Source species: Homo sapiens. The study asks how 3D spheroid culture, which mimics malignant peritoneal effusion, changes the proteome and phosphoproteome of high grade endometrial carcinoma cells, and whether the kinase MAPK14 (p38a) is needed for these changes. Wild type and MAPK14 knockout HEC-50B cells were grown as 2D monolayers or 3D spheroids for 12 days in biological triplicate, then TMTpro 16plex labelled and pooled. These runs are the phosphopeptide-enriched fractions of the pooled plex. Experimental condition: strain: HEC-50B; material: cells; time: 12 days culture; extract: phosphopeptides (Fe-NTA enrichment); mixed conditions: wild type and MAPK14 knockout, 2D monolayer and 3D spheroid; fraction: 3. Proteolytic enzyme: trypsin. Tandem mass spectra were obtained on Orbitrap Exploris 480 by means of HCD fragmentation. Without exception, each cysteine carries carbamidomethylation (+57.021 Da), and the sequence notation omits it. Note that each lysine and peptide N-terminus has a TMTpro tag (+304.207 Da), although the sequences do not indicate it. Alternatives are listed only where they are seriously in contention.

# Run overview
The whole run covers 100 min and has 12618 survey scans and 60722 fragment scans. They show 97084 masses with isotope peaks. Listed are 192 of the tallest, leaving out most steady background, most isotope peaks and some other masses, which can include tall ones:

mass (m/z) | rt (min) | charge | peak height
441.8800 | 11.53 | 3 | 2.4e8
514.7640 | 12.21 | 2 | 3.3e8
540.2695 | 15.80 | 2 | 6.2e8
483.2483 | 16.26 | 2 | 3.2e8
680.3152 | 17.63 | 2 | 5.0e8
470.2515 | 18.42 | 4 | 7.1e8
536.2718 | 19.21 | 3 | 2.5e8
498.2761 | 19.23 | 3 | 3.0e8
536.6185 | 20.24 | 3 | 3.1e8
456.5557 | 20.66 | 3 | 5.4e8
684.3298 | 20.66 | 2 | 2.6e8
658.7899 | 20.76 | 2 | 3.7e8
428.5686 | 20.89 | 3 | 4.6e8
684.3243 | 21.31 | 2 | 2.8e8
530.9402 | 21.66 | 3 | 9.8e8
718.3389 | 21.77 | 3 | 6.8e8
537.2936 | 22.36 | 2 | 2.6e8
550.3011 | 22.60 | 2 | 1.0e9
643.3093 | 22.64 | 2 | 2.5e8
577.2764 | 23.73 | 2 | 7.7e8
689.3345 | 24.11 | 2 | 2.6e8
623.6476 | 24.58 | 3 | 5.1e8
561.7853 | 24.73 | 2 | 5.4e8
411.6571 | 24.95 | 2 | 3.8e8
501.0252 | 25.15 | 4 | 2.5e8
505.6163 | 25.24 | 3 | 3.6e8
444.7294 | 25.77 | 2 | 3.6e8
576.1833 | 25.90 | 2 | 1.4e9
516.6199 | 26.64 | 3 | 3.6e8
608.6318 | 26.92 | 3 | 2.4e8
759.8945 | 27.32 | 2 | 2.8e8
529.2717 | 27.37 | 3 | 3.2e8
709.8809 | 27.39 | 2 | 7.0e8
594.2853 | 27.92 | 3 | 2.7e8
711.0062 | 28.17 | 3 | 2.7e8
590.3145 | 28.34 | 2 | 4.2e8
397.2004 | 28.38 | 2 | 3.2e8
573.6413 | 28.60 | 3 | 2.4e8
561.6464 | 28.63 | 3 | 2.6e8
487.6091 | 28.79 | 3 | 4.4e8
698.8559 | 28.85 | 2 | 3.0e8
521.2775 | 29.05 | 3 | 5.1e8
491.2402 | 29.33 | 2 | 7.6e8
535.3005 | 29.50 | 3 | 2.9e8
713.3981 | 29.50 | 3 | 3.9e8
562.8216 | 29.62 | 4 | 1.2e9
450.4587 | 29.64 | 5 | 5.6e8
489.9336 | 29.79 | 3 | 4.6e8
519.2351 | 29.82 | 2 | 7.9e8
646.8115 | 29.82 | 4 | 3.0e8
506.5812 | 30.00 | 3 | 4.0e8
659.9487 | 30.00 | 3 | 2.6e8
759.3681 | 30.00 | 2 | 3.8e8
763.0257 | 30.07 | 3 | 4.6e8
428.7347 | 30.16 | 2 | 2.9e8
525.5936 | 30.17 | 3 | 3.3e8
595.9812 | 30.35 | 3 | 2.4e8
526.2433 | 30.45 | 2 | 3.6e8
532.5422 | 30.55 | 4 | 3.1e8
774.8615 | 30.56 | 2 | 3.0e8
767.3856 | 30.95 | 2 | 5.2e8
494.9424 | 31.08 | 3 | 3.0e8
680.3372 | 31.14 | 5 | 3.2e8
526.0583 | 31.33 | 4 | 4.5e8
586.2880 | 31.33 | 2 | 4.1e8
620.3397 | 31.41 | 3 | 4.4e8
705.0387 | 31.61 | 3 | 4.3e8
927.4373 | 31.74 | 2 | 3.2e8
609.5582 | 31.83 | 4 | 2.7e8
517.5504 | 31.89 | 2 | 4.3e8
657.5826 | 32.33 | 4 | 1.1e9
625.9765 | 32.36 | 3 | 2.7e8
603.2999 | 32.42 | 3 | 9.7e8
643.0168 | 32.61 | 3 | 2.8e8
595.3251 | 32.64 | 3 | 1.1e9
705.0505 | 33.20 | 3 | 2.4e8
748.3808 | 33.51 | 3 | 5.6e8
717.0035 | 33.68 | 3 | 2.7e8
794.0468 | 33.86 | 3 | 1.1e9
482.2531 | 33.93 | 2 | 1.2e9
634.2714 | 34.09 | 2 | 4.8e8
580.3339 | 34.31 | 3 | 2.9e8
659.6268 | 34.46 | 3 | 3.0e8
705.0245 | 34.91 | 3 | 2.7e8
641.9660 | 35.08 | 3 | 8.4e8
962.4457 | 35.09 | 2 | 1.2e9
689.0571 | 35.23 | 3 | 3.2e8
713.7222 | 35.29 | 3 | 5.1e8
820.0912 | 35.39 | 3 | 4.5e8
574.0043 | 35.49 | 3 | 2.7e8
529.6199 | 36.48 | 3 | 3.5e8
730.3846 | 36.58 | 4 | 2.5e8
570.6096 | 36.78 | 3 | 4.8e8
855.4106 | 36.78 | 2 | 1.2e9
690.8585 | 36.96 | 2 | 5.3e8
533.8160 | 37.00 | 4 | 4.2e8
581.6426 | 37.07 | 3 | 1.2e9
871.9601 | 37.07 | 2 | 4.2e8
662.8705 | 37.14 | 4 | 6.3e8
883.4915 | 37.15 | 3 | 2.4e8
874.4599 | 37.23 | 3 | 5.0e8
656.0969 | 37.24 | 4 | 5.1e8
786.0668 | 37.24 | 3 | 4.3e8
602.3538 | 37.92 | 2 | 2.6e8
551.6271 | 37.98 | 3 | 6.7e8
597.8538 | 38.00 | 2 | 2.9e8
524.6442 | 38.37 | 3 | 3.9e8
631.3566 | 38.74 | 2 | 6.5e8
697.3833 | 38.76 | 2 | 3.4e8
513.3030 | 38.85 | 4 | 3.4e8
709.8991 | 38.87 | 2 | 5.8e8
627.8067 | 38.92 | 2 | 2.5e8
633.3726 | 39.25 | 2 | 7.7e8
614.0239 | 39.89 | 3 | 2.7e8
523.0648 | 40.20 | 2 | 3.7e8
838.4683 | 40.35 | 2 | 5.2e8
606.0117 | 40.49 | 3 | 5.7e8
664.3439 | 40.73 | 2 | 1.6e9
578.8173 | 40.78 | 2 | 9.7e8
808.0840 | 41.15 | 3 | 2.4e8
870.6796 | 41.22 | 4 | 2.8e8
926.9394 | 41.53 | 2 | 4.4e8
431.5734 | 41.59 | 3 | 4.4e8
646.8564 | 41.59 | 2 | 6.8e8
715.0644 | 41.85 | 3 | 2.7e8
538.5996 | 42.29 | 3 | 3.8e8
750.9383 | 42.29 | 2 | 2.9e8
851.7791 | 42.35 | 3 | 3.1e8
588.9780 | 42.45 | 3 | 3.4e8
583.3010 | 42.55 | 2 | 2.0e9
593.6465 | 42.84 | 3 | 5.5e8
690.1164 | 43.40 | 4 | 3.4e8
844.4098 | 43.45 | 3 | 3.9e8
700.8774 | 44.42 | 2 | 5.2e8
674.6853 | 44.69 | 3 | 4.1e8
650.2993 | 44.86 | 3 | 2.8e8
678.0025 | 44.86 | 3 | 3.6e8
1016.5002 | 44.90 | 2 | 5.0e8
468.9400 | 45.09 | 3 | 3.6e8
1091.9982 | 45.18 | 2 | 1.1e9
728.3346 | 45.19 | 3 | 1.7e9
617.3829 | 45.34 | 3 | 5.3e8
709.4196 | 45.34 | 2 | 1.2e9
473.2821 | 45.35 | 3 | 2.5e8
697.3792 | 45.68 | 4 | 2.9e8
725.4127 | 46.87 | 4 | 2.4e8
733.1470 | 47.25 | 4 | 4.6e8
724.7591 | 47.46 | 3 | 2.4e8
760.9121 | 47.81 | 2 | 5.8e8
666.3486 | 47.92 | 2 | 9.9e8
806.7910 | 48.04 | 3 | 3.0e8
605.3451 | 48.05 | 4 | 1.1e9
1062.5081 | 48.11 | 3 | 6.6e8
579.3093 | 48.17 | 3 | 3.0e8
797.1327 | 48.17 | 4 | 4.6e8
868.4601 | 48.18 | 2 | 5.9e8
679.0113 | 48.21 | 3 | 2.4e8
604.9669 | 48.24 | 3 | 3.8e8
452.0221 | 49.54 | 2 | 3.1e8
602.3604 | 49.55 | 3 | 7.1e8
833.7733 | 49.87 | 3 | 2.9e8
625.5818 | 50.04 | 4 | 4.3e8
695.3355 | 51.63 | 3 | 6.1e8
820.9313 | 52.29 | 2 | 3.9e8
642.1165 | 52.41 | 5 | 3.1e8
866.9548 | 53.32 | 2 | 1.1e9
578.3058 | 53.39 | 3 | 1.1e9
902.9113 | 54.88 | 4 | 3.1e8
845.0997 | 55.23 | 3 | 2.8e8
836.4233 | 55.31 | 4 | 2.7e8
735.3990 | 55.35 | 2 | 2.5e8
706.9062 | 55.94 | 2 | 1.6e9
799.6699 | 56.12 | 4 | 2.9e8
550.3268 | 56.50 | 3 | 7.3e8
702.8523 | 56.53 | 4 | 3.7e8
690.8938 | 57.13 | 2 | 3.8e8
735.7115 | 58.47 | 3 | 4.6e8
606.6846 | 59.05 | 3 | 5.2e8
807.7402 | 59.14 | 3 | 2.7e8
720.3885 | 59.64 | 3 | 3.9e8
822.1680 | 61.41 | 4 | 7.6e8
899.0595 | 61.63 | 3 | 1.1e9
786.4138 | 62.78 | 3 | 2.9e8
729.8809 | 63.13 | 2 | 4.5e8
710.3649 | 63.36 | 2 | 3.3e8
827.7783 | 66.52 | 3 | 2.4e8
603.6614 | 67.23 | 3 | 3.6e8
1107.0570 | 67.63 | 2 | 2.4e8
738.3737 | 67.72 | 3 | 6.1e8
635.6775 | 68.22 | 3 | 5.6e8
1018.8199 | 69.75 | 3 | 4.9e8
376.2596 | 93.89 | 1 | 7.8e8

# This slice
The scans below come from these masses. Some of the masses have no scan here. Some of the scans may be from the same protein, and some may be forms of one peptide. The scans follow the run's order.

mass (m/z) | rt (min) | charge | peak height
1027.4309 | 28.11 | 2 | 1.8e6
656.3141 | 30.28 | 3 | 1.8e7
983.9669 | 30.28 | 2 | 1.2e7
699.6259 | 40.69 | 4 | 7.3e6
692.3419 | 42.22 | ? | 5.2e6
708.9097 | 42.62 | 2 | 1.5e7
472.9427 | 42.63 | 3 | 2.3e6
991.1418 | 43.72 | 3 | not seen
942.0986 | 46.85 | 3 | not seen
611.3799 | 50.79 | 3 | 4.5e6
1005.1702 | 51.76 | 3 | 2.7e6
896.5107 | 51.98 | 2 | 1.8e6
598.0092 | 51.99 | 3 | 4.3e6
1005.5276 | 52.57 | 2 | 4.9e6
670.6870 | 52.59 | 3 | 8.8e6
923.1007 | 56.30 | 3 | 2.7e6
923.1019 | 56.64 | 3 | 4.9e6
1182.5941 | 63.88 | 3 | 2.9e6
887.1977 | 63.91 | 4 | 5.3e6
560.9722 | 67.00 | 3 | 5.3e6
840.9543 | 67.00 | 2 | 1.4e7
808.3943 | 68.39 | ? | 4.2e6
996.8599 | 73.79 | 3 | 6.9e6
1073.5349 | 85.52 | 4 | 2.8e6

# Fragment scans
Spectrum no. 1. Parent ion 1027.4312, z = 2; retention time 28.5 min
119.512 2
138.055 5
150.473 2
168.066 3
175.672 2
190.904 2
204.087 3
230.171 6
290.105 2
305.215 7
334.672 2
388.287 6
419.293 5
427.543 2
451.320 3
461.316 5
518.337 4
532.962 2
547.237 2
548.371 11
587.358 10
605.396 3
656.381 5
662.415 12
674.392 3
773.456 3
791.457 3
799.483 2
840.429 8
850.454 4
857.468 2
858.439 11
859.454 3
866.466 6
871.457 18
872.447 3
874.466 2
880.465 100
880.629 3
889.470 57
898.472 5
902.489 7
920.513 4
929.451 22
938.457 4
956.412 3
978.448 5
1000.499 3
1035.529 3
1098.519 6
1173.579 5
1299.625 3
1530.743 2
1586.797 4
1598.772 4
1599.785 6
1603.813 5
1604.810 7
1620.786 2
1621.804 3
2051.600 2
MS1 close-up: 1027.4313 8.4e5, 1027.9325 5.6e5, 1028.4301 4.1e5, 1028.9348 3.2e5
Proposed sequence: RGS[Phospho]S[Phospho]S[Phospho]DEEGGPK - 0.90
Peak labels: 305.215 whole tag | 451.320 y1 | 461.316 b1 | 518.337 b2 | 548.371 y2 | 587.358 b3-H3PO4 | 605.396 y3 | 662.415 y4 | 791.457 y5 | 902.489 y6-H2O | 978.448 parent-H3PO4++ | 1035.529 y7

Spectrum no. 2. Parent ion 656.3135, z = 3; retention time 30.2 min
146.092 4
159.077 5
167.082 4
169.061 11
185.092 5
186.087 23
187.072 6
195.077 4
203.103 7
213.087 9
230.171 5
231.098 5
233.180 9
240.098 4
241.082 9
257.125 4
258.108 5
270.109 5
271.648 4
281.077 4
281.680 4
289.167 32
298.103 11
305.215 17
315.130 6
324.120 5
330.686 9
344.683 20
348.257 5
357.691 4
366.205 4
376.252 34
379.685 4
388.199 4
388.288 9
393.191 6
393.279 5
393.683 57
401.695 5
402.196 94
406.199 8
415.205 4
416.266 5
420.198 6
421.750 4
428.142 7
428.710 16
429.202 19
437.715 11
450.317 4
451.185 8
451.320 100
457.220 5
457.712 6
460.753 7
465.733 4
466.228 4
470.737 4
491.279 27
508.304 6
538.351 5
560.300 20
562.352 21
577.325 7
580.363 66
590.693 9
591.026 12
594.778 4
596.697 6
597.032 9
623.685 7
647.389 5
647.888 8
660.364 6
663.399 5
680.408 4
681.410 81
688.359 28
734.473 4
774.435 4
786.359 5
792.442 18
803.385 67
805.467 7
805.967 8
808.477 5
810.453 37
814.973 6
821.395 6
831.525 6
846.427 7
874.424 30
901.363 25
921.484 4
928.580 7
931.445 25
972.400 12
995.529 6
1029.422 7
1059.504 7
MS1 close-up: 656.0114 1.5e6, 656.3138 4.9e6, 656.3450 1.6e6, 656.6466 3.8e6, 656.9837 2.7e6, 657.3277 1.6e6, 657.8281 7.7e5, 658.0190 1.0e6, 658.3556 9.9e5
Proposed sequence: ADS[Phospho]QDAGQETEK - 0.99
Peak labels: 159.077 int DA-CO | 186.087 int GQ | 187.072 int DA | 203.103 int ET-CO | 213.087 int ET-H2O | 231.098 int ET | 240.098 int QE-H2O | 257.125 int AGQ | 258.108 int QE | 281.680 y2-H2O++ | 305.215 whole tag | 315.130 int QDA | 348.257 a1 | 376.252 b1 | 451.320 y1 | 460.753 y5-H2O++ | 491.279 b2 | 560.300 b3-H3PO4 | 562.352 y2-H2O | 580.363 y2 | 663.399 y3-H2O | 681.410 y3 | 688.359 b4-H3PO4 | 792.442 y4-H2O | 803.385 b5-H3PO4 | 810.453 y4 | 874.424 b6-H3PO4 | 901.363 b5 | 921.484 y5-NH3 | 931.445 b7-H3PO4 | 972.400 b6 | 995.529 y6 | 1029.422 b7 | 1059.504 b8-H3PO4

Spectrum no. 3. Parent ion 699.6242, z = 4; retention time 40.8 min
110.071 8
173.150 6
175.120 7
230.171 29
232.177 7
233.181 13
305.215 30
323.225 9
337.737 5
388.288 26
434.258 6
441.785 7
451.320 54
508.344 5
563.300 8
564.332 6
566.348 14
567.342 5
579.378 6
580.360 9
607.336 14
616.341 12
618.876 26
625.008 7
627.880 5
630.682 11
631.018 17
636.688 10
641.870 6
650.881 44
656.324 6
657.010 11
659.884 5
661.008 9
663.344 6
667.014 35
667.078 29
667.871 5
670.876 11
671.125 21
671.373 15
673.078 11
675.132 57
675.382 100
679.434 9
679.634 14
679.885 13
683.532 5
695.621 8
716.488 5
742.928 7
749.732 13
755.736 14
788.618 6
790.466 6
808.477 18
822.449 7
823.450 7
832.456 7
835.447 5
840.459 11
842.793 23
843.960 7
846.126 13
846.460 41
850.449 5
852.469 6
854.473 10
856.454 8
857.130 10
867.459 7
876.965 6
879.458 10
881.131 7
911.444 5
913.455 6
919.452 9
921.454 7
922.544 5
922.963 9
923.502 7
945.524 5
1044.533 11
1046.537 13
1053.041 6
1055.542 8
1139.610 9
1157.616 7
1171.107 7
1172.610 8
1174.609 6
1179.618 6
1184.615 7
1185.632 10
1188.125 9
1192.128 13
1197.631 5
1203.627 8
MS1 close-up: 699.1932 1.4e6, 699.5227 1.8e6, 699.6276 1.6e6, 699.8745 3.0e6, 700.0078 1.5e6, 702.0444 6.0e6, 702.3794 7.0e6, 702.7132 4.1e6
Proposed sequence: VRRPS[Phospho]ESDKEDELDK - 0.95
Peak labels: 305.215 whole tag | 441.785 b5-H3PO4++ | 451.320 y1 | 566.348 y2 | 607.336 b8-H3PO4++ | 625.008 b10+++ | 656.324 b8++ | 663.344 b11+++ | 675.132 parent-H3PO4++++ | 675.382 parent-H3PO4++++ M+1 | 679.434 y3 | 716.488 b3 | 742.928 y7++ | 790.466 y4-H2O | 808.477 y4 | 835.447 y9-NH3++ | 843.960 y9++ | 923.502 y5 | 945.524 b11-H3PO4++

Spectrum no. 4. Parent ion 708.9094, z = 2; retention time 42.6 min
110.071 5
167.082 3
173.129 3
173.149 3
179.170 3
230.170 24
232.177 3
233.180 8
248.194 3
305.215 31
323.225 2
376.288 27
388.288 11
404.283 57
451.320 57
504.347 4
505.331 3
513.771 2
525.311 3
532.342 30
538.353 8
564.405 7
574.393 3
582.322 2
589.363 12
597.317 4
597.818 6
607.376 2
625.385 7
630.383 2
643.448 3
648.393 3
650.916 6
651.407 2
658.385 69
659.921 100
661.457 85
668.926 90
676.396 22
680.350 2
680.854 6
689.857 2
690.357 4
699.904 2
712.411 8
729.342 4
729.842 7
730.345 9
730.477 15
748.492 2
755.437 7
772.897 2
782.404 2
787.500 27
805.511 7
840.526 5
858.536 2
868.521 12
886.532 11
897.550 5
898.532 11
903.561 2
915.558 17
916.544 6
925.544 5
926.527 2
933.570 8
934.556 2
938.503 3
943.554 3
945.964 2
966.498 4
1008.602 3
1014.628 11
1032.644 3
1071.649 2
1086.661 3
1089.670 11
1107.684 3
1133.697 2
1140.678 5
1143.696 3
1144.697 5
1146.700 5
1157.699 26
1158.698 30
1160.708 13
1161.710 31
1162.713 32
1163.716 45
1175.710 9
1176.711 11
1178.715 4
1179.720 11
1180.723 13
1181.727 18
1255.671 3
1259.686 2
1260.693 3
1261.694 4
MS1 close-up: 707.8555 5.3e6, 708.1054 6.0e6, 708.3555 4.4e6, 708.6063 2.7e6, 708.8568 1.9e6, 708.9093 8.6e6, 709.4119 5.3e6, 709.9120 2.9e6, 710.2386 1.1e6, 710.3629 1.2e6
Proposed sequence: VQGS[Phospho]PLK - 0.98
Peak labels: 305.215 whole tag | 376.288 a1 | 404.283 b1 | 451.320 y1 | 504.347 a2 | 532.342 b2 | 564.405 y2 | 589.363 b3 | 643.448 y3-H2O | 658.385 b4-H3PO4 | 659.921 parent-H3PO4++ | 661.457 y3 | 699.904 parent-H2O++ | 730.477 y4-H3PO4 | 755.437 b5-H3PO4 | 787.500 y5-H3PO4 | 868.521 b6-H3PO4 | 915.558 y6-H3PO4 | 938.503 a6 | 966.498 b6

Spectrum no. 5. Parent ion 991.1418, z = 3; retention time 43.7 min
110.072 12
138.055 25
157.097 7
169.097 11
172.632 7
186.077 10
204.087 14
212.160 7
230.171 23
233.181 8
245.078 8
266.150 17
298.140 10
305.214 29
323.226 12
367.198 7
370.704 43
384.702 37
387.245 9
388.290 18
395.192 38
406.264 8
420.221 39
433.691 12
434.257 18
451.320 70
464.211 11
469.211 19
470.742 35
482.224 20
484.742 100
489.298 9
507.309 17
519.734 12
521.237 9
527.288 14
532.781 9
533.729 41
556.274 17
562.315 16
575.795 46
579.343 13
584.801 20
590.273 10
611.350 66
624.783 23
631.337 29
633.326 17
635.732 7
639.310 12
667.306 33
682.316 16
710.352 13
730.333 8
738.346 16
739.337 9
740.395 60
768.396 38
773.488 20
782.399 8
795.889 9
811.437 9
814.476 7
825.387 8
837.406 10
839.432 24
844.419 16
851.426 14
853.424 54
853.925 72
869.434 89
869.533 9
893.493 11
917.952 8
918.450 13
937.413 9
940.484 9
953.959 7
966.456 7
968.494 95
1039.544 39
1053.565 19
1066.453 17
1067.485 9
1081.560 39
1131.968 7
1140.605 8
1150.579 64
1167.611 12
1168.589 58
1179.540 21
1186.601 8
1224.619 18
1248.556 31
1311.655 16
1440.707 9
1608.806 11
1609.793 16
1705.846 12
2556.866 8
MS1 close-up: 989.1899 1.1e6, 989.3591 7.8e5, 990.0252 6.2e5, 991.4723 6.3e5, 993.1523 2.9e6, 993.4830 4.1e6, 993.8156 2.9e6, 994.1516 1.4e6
Proposed sequence: EQS[Phospho]HAEISPPAESGQAVEECK - 0.99
Peak labels: 110.072 H immonium | 169.097 int PA | 266.150 int PPA | 298.140 int PAE | 305.214 whole tag | 370.704 y3++ | 384.702 b4-H3PO4++ | 395.192 int PPAE | 406.264 a1 | 420.221 b5-H3PO4++ | 433.691 b4++ | 434.257 b1 | 451.320 y1 | 469.211 b5++ | 482.224 int PPAES | 484.742 b6-H3PO4++ | 533.729 b6++ | 562.315 b2 | 575.795 y7-NH3++ | 584.801 b8-H3PO4++ | 590.273 b7++ | 611.350 y2 | 624.783 b8-H2O++ | 631.337 b3-H3PO4 | 633.326 b9-H3PO4++ | 682.316 b9++ | 740.395 y3 | 768.396 b4-H3PO4 | 795.889 y12-H2O++ | 839.432 b5-H3PO4 | 844.419 y13-H2O++ | 851.426 y4-H2O | 853.424 y13++ | 853.925 b14-H3PO4++ | 869.434 y4 | 917.952 b15-H3PO4++ | 918.450 b15-H3PO4++ M+1 | 937.413 b5 | 968.494 y5 | 1039.544 y6 | 1066.453 b6 | 1081.560 b7-H3PO4 | 1150.579 y7-NH3 | 1167.611 y7 | 1168.589 b8-H3PO4 | 1179.540 b7 | 1224.619 y8 | 1248.556 b8-H2O | 1311.655 y9 | 1440.707 y10 | 1608.806 y12 | 1705.846 y13

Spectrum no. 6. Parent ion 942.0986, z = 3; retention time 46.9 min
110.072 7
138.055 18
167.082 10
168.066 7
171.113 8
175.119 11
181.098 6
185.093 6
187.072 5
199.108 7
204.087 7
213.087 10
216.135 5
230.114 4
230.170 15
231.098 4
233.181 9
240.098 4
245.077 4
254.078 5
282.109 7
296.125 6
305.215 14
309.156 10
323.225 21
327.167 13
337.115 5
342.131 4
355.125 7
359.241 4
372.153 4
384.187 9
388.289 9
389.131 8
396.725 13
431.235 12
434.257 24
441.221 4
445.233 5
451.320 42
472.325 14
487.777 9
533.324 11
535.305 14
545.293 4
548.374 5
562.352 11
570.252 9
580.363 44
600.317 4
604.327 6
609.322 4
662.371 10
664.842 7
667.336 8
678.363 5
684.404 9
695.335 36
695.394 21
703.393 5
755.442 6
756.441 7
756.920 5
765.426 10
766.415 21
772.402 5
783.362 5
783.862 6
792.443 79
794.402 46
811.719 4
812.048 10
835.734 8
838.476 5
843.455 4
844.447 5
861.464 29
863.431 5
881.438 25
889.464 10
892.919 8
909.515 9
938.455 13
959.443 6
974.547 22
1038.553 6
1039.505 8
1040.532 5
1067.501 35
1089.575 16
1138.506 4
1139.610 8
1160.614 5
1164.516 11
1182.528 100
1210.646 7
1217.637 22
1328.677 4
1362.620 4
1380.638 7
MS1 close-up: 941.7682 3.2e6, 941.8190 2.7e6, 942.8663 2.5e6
Proposed sequence: ETCVSGEDPTQGADLS[Phospho]PDEK selected as M+1 - 0.95
Peak labels: 171.113 int PT-CO | 181.098 int PT-H2O | 185.093 int DP-CO | 187.072 int GE | 199.108 int PT | 213.087 int DP | 230.114 int TQ | 245.077 int ED | 305.215 whole tag | 309.156 int PTQ-H2O | 327.167 int PTQ | 342.131 int EDP | 372.153 int QGAD | 384.187 int PTQG | 389.131 int SGED | 396.725 y4++ | 431.235 y5-H3PO4++ | 434.257 b1 | 451.320 y1 | 487.777 y6-H3PO4++ | 535.305 b2 | 545.293 y7-H3PO4++ | 562.352 y2-H2O | 570.252 int PTQGAD | 580.363 y2 | 609.322 y9-H3PO4++ | 667.336 a3 | 678.363 y3-NH3 | 695.335 b3 | 695.394 y3 | 766.415 a4 | 772.402 y12-H3PO4++ | 792.443 y4 | 794.402 b4 | 861.464 y5-H3PO4 | 863.431 b5-H2O | 881.438 b5 | 938.455 b6 | 959.443 y5 | 974.547 y6-H3PO4 | 1039.505 a7 | 1067.501 b7 | 1089.575 y7-H3PO4 | 1160.614 y8-H3PO4 | 1164.516 b8-H2O | 1182.528 b8 | 1217.637 y9-H3PO4 | 1362.620 b10-H2O | 1380.638 b10

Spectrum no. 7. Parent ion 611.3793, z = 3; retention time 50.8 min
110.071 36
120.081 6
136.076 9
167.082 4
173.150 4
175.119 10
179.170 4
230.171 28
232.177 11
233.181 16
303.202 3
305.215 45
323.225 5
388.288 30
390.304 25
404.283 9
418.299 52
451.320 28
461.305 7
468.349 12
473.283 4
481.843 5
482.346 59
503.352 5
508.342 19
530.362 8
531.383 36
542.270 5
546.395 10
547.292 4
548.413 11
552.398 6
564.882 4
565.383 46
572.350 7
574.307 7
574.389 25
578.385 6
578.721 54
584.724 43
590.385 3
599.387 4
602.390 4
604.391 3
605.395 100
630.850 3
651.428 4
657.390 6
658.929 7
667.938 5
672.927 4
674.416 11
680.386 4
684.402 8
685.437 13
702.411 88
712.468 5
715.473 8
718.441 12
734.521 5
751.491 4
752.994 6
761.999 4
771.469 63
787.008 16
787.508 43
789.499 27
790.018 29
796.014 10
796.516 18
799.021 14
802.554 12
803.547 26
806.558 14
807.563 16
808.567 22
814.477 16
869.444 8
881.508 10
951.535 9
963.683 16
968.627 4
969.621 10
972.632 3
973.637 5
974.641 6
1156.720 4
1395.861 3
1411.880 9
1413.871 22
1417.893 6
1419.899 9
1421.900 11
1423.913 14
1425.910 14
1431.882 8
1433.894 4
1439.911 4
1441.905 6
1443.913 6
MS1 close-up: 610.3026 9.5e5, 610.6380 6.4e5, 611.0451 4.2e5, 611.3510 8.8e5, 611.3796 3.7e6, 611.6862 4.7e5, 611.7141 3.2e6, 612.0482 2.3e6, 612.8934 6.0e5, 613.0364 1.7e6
Proposed sequence: KIIPS[Phospho]PGK - 0.50 or IKIPS[Phospho]PGK - 0.10 or something else - 0.40
The order of two neighbouring residues is in doubt.
Peak labels, taking the likeliest candidate: 303.202 y3++ | 305.215 whole tag | 451.320 y1 | 482.346 b3++ | 508.342 y2 | 565.383 b5-H3PO4++ | 578.721 parent-H3PO4+++ | 605.395 y3 | 674.416 y4-H3PO4 | 771.469 y5-H3PO4 | 869.444 y5 | 963.683 b3

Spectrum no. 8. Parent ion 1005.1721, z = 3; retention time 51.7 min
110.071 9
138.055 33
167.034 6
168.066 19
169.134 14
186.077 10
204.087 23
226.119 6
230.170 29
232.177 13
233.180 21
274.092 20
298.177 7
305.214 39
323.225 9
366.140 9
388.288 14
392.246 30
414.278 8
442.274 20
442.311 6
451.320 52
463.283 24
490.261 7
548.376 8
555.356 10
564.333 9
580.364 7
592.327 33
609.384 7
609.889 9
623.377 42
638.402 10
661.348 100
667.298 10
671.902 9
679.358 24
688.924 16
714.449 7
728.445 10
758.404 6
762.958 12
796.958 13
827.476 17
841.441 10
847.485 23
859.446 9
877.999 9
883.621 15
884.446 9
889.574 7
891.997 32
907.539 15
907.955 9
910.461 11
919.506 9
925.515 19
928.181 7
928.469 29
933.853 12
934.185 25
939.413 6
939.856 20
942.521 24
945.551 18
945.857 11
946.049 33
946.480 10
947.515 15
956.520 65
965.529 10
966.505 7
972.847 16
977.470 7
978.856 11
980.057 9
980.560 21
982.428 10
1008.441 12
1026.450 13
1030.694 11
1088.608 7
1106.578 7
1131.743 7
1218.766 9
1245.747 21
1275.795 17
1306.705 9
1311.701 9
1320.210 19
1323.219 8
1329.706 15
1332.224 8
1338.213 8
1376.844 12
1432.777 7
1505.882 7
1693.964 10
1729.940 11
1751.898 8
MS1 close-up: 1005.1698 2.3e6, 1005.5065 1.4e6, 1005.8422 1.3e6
Proposed sequence: SAES[Phospho]PTS[Phospho]PVTSETGSTFKK - 0.55 or SAESPT[Phospho]S[Phospho]PVTSETGSTFKK - 0.45
Same sequence; the site is what is uncertain.
Peak labels, taking the likeliest candidate: 298.177 int PVT | 305.214 whole tag | 392.246 b1 | 442.311 y2++ | 451.320 y1 | 463.283 b2 | 564.333 a3 | 592.327 b3 | 609.889 y5++ | 638.402 y6++ | 661.348 b4-H3PO4 | 688.924 y7++ | 758.404 b5-H3PO4 | 796.958 y9++ | 847.485 y10++ | 859.446 b6-H3PO4 | 883.621 y2 | 939.413 b6-H2O | 945.551 y12++ | 946.049 y12++ M+1 | 980.057 y13-H3PO4++ | 980.560 y13-H3PO4++ M+1 | 1026.450 b7-H3PO4 | 1030.694 y3 | 1131.743 y4 | 1218.766 y5 | 1275.795 y6 | 1376.844 y7 | 1505.882 y8 | 1693.964 y10

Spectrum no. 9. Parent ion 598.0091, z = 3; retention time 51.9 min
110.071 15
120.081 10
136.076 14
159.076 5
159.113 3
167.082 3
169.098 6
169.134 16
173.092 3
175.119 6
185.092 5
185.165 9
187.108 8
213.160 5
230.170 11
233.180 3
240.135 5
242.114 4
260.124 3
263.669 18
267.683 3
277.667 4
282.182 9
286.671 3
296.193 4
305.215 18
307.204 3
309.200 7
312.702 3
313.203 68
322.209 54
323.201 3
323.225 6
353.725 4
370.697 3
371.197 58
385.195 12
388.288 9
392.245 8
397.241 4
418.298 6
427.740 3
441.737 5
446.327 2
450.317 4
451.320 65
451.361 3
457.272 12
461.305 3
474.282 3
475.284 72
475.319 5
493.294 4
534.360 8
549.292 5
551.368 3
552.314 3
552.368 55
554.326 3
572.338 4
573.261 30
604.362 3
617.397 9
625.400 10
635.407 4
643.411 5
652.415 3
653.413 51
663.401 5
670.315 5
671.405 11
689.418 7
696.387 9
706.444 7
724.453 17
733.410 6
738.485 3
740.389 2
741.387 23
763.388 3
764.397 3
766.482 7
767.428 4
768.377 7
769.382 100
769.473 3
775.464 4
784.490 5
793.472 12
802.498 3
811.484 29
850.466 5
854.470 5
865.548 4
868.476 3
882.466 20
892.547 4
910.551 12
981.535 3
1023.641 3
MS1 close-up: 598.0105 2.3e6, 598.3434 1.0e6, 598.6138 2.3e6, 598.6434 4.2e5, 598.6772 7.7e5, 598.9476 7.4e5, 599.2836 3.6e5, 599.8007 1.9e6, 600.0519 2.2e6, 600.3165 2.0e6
Proposed sequence: ST[Phospho]PVIVSATTK - 0.98
Peak labels: 159.076 int SA | 159.113 int VS-CO | 169.098 int VS-H2O | 173.092 int AT | 185.165 int VI-CO | 187.108 int VS | 213.160 int VI | 242.114 int SAT-H2O | 260.124 int SAT | 267.683 y2-H2O++ | 305.215 whole tag | 353.725 y4-H2O++ | 392.245 b1 | 397.241 y5-H2O++ | 451.320 y1 | 475.284 b2-H3PO4 | 534.360 y2-H2O | 552.368 y2 | 572.338 b3-H3PO4 | 573.261 b2 | 635.407 y3-H2O | 653.413 y3 | 670.315 b3 | 671.405 b4-H3PO4 | 706.444 y4-H2O | 724.453 y4 | 741.387 a4 | 769.382 b4 | 784.490 b5-H3PO4 | 793.472 y5-H2O | 811.484 y5 | 854.470 a5 | 882.466 b5 | 892.547 y6-H2O | 910.551 y6 | 981.535 b6 | 1023.641 y7

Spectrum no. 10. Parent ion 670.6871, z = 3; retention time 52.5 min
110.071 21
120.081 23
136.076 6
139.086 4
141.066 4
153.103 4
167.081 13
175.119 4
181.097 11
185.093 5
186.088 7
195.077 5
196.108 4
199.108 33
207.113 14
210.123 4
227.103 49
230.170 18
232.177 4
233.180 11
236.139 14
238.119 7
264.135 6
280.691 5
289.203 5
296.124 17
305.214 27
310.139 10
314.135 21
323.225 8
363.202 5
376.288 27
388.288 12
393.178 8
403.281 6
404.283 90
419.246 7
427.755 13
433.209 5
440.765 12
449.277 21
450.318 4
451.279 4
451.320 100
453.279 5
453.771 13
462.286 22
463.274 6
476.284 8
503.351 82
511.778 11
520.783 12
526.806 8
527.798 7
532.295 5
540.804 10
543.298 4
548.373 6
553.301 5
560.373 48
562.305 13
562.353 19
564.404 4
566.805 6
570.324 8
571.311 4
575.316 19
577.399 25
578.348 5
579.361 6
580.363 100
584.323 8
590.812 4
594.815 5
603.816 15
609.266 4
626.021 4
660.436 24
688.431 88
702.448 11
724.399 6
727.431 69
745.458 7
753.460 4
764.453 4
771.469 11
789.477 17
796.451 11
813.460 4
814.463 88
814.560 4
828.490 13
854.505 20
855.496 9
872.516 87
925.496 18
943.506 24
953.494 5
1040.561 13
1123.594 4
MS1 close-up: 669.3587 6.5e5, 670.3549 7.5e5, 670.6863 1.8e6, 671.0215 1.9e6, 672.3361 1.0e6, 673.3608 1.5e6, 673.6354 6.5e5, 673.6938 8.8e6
Proposed sequence: VVGQTT[Phospho]PESFEK - 0.99
Peak labels: 120.081 F immonium | 186.088 int GQ | 199.108 int PE-CO | 227.103 int PE | 296.124 int PES-H2O | 305.214 whole tag | 314.135 int PES | 376.288 a1 | 404.283 b1 | 451.320 y1 | 503.351 b2 | 511.778 y6-H2O++ | 520.783 y6++ | 560.373 b3 | 562.305 y7-H3PO4++ | 562.353 y2-H2O | 580.363 y2 | 660.436 a4 | 688.431 b4 | 727.431 y3 | 771.469 b5-H2O | 789.477 b5 | 796.451 y4-H2O | 814.463 y4 | 872.516 b6-H3PO4 | 925.496 y5-H2O | 943.506 y5 | 1040.561 y6 | 1123.594 y7-H3PO4

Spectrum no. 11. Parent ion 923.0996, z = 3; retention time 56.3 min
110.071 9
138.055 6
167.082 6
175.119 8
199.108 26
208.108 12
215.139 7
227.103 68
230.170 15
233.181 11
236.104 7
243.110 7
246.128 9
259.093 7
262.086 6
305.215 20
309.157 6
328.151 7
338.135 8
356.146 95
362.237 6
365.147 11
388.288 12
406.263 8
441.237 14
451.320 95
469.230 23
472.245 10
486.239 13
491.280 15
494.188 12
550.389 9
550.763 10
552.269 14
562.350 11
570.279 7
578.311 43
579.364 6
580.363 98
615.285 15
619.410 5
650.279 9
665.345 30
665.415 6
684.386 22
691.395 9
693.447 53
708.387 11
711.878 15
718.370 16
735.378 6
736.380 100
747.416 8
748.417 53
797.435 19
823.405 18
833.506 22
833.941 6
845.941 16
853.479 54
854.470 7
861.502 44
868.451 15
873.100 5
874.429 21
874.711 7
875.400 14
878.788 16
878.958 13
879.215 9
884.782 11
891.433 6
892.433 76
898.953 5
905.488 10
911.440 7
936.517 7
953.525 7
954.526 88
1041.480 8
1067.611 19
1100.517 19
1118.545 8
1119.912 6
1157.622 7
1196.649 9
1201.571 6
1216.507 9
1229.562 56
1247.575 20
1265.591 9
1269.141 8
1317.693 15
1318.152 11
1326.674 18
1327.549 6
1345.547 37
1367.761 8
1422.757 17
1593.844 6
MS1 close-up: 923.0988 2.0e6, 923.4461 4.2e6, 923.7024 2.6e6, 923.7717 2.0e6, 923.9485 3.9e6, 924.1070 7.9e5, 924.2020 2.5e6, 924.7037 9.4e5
Proposed sequence: GESSASS[Phospho]PEEPEEITCLEK - 0.98
Peak labels: 199.108 int PE-CO | 215.139 int IT | 227.103 int PE | 259.093 int EE | 262.086 int TC | 305.215 whole tag | 338.135 int PEE-H2O | 356.146 int PEE | 362.237 b1 | 451.320 y1 | 469.230 int PEEI | 491.280 b2 | 562.350 y2-H2O | 570.279 int PEEIT | 578.311 b3 | 580.363 y2 | 665.345 b4 | 693.447 y3 | 708.387 a5 | 711.878 y9++ | 718.370 b5-H2O | 736.380 b5 | 823.405 b6 | 853.479 y4 | 892.433 b7-H3PO4 | 936.517 y5-H2O | 954.526 y5 | 1067.611 y6 | 1196.649 y7 | 1216.507 b9 | 1247.575 b10-H3PO4 | 1327.549 b10-H2O | 1345.547 b10 | 1422.757 y9

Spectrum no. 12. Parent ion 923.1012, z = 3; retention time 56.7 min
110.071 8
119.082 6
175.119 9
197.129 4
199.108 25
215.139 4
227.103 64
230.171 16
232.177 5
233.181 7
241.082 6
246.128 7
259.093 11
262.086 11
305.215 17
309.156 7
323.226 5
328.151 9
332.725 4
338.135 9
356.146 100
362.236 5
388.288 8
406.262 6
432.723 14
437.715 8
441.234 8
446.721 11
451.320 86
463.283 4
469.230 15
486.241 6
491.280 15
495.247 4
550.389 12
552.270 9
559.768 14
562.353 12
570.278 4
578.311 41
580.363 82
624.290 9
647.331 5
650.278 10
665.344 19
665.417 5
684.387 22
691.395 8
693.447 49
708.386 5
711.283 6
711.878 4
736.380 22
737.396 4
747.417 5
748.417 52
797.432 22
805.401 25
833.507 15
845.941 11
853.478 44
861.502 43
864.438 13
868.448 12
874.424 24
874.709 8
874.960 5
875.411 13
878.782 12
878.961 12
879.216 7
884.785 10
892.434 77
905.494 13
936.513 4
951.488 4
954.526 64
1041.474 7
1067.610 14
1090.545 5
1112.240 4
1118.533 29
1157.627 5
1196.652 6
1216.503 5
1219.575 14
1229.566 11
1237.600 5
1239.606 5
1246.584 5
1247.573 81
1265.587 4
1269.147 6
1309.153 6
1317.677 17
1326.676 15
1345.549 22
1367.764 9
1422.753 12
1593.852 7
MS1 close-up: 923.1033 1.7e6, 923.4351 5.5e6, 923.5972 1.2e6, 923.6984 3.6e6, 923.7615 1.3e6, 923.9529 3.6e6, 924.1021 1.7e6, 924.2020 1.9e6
The same precursor as scan 11 and at about the same time. A modification may sit on another residue here, which would move the fragments between the two sites. Recurring here: that scan's y2, y3, y4, y5, y6, y7, y9 and y9++.
Proposed sequence: GESSAS[Phospho]SPEEPEEITCLEK - 0.55 or GESSASS[Phospho]PEEPEEITCLEK - 0.40
Same sequence; the site is what is uncertain.
Peak labels, taking the likeliest candidate: 197.129 int IT-H2O | 199.108 int PE-CO | 215.139 int IT | 227.103 int PE | 241.082 int EE-H2O | 259.093 int EE | 262.086 int TC | 305.215 whole tag | 338.135 int PEE-H2O | 356.146 int PEE | 362.236 b1 | 451.320 y1 | 463.283 a2 | 469.230 int PEEI | 491.280 b2 | 562.353 y2-H2O | 570.278 int PEEIT | 578.311 b3 | 580.363 y2 | 647.331 b4-H2O | 665.344 b4 | 693.447 y3 | 708.386 a5 | 711.283 int PEEPEE | 711.878 y9++ | 736.380 b5 | 805.401 b6-H3PO4 | 853.478 y4 | 892.434 b7-H3PO4 | 936.513 y5-H2O | 954.526 y5 | 1067.610 y6 | 1118.533 b9-H3PO4 | 1196.652 y7 | 1216.503 b9 | 1247.573 b10-H3PO4 | 1345.549 b10 | 1422.753 y9

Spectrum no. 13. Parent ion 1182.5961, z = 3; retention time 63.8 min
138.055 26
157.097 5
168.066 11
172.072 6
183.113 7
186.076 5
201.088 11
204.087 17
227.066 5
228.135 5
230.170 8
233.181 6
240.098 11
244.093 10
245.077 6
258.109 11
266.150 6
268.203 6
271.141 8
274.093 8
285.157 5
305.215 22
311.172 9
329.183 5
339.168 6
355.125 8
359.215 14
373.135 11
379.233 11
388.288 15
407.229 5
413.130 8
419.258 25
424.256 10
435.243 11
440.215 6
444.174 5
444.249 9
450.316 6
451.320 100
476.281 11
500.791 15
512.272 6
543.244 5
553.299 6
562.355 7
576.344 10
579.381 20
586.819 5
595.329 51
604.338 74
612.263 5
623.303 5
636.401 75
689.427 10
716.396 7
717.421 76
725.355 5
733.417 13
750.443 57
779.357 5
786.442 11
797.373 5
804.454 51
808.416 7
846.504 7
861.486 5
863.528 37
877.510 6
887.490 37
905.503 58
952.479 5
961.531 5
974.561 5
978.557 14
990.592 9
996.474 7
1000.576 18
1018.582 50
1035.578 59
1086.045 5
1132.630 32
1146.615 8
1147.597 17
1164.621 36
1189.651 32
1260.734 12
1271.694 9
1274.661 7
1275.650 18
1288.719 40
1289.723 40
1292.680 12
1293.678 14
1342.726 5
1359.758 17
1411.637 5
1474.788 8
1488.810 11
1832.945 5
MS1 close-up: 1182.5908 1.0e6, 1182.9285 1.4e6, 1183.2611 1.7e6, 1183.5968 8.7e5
Proposed sequence: NGQLSTINGVAEQDELS[Phospho]LQEGDLNGQK - 0.99
Peak labels: 157.097 int GV | 172.072 int NG | 201.088 int AE | 227.066 int DE-H2O | 228.135 int IN | 240.098 int EQ-H2O | 244.093 int QD | 245.077 int DE | 258.109 int EQ | 271.141 int NGV | 285.157 int ING | 305.215 whole tag | 311.172 int QLS-H2O | 329.183 int QLS | 355.125 int EQD-H2O | 373.135 int EQD | 419.258 b1 | 444.174 int AEQD | 451.320 y1 | 476.281 b2 | 562.355 y2-NH3 | 576.344 a3 | 579.381 y2 | 604.338 b3 | 636.401 y3 | 689.427 a4 | 717.421 b4 | 733.417 y4-NH3 | 750.443 y4 | 786.442 b5-H2O | 804.454 b5 | 846.504 y5-NH3 | 863.528 y5 | 877.510 a6 | 887.490 b6-H2O | 905.503 b6 | 961.531 y6-NH3 | 978.557 y6 | 990.592 a7 | 1000.576 b7-H2O | 1018.582 b7 | 1035.578 y7 | 1132.630 b8 | 1146.615 y8-H2O | 1147.597 y8-NH3 | 1164.621 y8 | 1189.651 b9 | 1271.694 b10-NH3 | 1274.661 y9-H2O | 1275.650 y9-NH3 | 1288.719 b10 | 1289.723 b10 M+1 | 1292.680 y9 | 1293.678 y9 M+1 | 1342.726 b11-NH3 | 1359.758 b11 | 1474.788 y11-H3PO4 | 1488.810 b12

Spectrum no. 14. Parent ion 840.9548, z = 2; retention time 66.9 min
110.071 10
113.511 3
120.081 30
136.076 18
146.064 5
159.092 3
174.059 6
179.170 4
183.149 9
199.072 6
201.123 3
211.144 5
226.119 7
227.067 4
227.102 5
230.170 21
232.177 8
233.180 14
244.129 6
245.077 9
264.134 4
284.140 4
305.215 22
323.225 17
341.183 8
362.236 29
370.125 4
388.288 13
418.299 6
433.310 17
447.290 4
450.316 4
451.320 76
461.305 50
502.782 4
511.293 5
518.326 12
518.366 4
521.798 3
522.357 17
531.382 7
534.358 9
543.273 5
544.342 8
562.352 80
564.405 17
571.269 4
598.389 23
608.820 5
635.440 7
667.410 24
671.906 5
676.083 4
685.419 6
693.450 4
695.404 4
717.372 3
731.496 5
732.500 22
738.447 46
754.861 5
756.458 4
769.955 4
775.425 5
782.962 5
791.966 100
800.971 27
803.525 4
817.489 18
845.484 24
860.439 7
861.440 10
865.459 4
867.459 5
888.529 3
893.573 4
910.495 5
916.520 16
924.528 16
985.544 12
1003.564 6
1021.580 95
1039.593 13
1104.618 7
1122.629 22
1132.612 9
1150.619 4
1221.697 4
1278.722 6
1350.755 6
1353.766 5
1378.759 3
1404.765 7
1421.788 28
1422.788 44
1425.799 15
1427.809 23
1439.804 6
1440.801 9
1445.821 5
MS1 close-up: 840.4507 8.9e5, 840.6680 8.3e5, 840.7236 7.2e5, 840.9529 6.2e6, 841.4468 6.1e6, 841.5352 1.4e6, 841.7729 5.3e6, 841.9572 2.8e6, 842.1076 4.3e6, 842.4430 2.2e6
Proposed sequence: GVTPWAS[Phospho]FK - 0.99
Peak labels: 120.081 F immonium | 159.092 W immonium | 201.123 int VT | 284.140 int PW | 305.215 whole tag | 362.236 b1 | 433.310 a2 | 451.320 y1 | 461.305 b2 | 511.293 y6-H3PO4++ | 534.358 a3 | 544.342 b3-H2O | 562.352 b3 | 598.389 y2 | 667.410 y3-H3PO4 | 738.447 y4-H3PO4 | 791.966 parent-H3PO4++ | 817.489 a5 | 845.484 b5 | 888.529 a6 | 916.520 b6 | 924.528 y5-H3PO4 | 985.544 b7-H3PO4 | 1021.580 y6-H3PO4 | 1122.629 y7-H3PO4 | 1132.612 b8-H3PO4 | 1221.697 y8-H3PO4

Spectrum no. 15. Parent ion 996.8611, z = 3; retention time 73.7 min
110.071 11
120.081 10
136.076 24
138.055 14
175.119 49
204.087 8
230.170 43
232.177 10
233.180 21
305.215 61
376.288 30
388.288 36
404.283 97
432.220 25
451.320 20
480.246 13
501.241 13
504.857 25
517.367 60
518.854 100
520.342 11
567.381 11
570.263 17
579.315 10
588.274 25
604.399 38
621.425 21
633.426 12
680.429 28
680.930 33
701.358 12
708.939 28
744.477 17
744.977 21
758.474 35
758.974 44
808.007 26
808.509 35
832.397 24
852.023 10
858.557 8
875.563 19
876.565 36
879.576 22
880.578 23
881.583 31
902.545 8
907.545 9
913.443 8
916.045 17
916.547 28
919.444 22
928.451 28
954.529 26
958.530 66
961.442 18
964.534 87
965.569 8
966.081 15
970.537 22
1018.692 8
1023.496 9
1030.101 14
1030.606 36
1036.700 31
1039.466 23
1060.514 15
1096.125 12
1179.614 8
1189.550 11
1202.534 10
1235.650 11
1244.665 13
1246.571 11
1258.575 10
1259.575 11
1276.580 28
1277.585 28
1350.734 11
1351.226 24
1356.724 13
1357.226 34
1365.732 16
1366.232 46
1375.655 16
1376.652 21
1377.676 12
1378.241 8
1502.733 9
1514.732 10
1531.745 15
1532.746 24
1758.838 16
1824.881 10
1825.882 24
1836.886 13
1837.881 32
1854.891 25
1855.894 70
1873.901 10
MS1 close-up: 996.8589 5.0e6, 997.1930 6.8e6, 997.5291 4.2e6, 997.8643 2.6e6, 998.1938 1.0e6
Proposed sequence: VLSKPPEGVVSEVEMLSS[Phospho]QER - 0.95
Peak labels: 175.119 y1 | 305.215 whole tag | 376.288 a1 | 404.283 b1 | 432.220 y3 | 480.246 int PPEGV | 501.241 y4-H3PO4 | 517.367 b2 | 518.854 b4++ | 567.381 b5++ | 579.315 int PPEGVV | 588.274 y5-H3PO4 | 604.399 b3 | 633.426 int LSK | 680.429 b7++ | 680.930 b7++ M+1 | 701.358 y6-H3PO4 | 708.939 b8++ | 758.474 b9++ | 758.974 b9++ M+1 | 808.007 b10++ | 808.509 b10++ M+1 | 832.397 y7-H3PO4 | 916.045 b12++ | 916.547 b12++ M+1 | 961.442 y8-H3PO4 | 1018.692 b4-H2O | 1030.101 b14++ | 1036.700 b4 | 1060.514 y9-H3PO4 | 1189.550 y10-H3PO4 | 1276.580 y11-H3PO4 | 1277.585 y11-H3PO4 M+1 | 1375.655 y12-H3PO4 | 1376.652 y12-H3PO4 M+1 | 1531.745 y14-H3PO4 | 1532.746 y14-H3PO4 M+1 | 1854.891 y17-H3PO4

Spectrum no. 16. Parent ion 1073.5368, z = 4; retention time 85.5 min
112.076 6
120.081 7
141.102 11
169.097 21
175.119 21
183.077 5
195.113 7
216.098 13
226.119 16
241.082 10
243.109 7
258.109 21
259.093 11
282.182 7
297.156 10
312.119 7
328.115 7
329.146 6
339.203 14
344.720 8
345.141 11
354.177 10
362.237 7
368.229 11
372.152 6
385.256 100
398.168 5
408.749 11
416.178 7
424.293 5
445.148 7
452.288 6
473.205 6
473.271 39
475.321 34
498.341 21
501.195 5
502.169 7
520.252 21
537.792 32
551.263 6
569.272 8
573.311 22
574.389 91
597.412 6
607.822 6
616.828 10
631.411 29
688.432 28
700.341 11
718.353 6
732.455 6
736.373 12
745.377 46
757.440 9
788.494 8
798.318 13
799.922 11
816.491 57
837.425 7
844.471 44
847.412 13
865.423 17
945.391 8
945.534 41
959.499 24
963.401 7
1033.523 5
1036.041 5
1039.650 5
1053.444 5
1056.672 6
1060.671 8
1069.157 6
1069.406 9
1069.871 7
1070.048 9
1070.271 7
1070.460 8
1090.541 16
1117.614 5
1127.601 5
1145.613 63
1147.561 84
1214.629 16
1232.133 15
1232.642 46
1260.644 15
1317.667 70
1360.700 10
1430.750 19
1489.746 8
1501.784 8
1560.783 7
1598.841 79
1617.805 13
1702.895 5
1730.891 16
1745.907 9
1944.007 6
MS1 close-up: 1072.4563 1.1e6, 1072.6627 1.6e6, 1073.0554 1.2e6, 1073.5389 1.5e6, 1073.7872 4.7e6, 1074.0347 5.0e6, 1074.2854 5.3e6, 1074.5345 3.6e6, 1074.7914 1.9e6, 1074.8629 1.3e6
Proposed sequence: GLVGGQEEASQEAGLPAGAGPS[Phospho]PTFPALGIGMDSCVIPLR - 0.98
Peak labels: 120.081 F immonium | 141.102 int PA-CO | 169.097 int PA | 175.119 y1 | 216.098 int SQ | 226.119 int PAG | 241.082 int EE-H2O | 243.109 int GGQ | 258.109 int QE | 259.093 int EE | 282.182 int LPA | 297.156 int PAGA | 329.146 int QEA | 339.203 int AGLP | 345.141 int SQE | 354.177 int PAGAG | 362.237 b1 | 368.229 y3-NH3 | 372.152 int GGQE | 385.256 y3 | 416.178 int EASQ | 452.288 int PALGI | 475.321 b2 | 498.341 y4 | 574.389 b3 | 597.412 y5 | 631.411 b4 | 688.432 b5 | 757.440 y6 | 788.494 a6 | 799.922 y15++ | 816.491 b6 | 844.471 y7 | 945.534 b7 | 959.499 y8 | 1090.541 y9 | 1117.614 a9 | 1127.601 b9-H2O | 1145.613 b9 | 1147.561 y10 | 1214.629 b10-H2O | 1232.133 y25-H3PO4++ | 1232.642 b10 | 1260.644 y11 | 1317.667 y12 | 1360.700 b11 | 1430.750 y13 | 1489.746 b12 | 1501.784 y14 | 1560.783 b13 | 1598.841 y15 | 1617.805 b14 | 1702.895 a15 | 1730.891 b15 | 1745.907 y16 | 1944.007 y18

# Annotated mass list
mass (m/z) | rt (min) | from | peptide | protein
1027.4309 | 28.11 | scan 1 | RGS[Phospho]S[Phospho]S[Phospho]DEEGGPK | AKAP12
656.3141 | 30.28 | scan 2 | ADS[Phospho]QDAGQETEK | AKAP12
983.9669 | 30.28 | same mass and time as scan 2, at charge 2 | ADS[Phospho]QDAGQETEK | AKAP12
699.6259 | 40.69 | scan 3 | VRRPS[Phospho]ESDKEDELDK | AKAP12
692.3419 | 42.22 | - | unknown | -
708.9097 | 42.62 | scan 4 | VQGS[Phospho]PLK | AKAP12
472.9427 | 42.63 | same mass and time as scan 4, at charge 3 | VQGS[Phospho]PLK | AKAP12
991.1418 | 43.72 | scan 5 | EQS[Phospho]HAEISPPAESGQAVEECK | AKAP12
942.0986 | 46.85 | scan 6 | ETCVSGEDPTQGADLS[Phospho]PDEK selected as M+1 | AKAP12
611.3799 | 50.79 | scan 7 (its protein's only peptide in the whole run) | KIIPS[Phospho]PGK (only a guess) | CCDC158, if the peptide is right (rests on one peptide)
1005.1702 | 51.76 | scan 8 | SAES[Phospho]PTS[Phospho]PVTSETGSTFKK (site uncertain) | AKAP12
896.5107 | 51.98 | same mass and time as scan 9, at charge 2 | ST[Phospho]PVIVSATTK | AKAP12
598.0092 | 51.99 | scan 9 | ST[Phospho]PVIVSATTK | AKAP12
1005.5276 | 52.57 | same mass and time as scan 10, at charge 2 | VVGQTT[Phospho]PESFEK | AKAP12
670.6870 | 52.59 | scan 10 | VVGQTT[Phospho]PESFEK | AKAP12
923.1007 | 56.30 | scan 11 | GESSASS[Phospho]PEEPEEITCLEK | AKAP12
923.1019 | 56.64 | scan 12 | GESSAS[Phospho]SPEEPEEITCLEK (site uncertain) | AKAP12
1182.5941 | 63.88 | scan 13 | NGQLSTINGVAEQDELS[Phospho]LQEGDLNGQK | AKAP12
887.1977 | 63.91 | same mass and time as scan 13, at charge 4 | NGQLSTINGVAEQDELS[Phospho]LQEGDLNGQK | AKAP12
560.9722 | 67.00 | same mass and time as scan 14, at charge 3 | GVTPWAS[Phospho]FK | AKAP12
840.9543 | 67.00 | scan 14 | GVTPWAS[Phospho]FK | AKAP12
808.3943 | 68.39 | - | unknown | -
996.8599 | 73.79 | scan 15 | VLSKPPEGVVSEVEMLSS[Phospho]QER | AKAP12
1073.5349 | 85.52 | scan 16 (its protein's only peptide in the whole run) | GLVGGQEEASQEAGLPAGAGPS[Phospho]PTFPALGIGMDSCVIPLR | SEPHS2 (rests on one peptide)

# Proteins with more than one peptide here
- Scans 1, 2, 3, 4, 5, 6, 8, 9, 10, 11, 12, 13, 14 and 15: 13 peptides of A-kinase anchor protein 12 (AKAP12, Q02952). These scans cover residues 59-85, 246-266, 280-298, 468-508, 511-517, 563-581, 606-614, 623-637, 694-705, 1111-1122, 1483-1493 and 1585-1596 of its 1782 residues.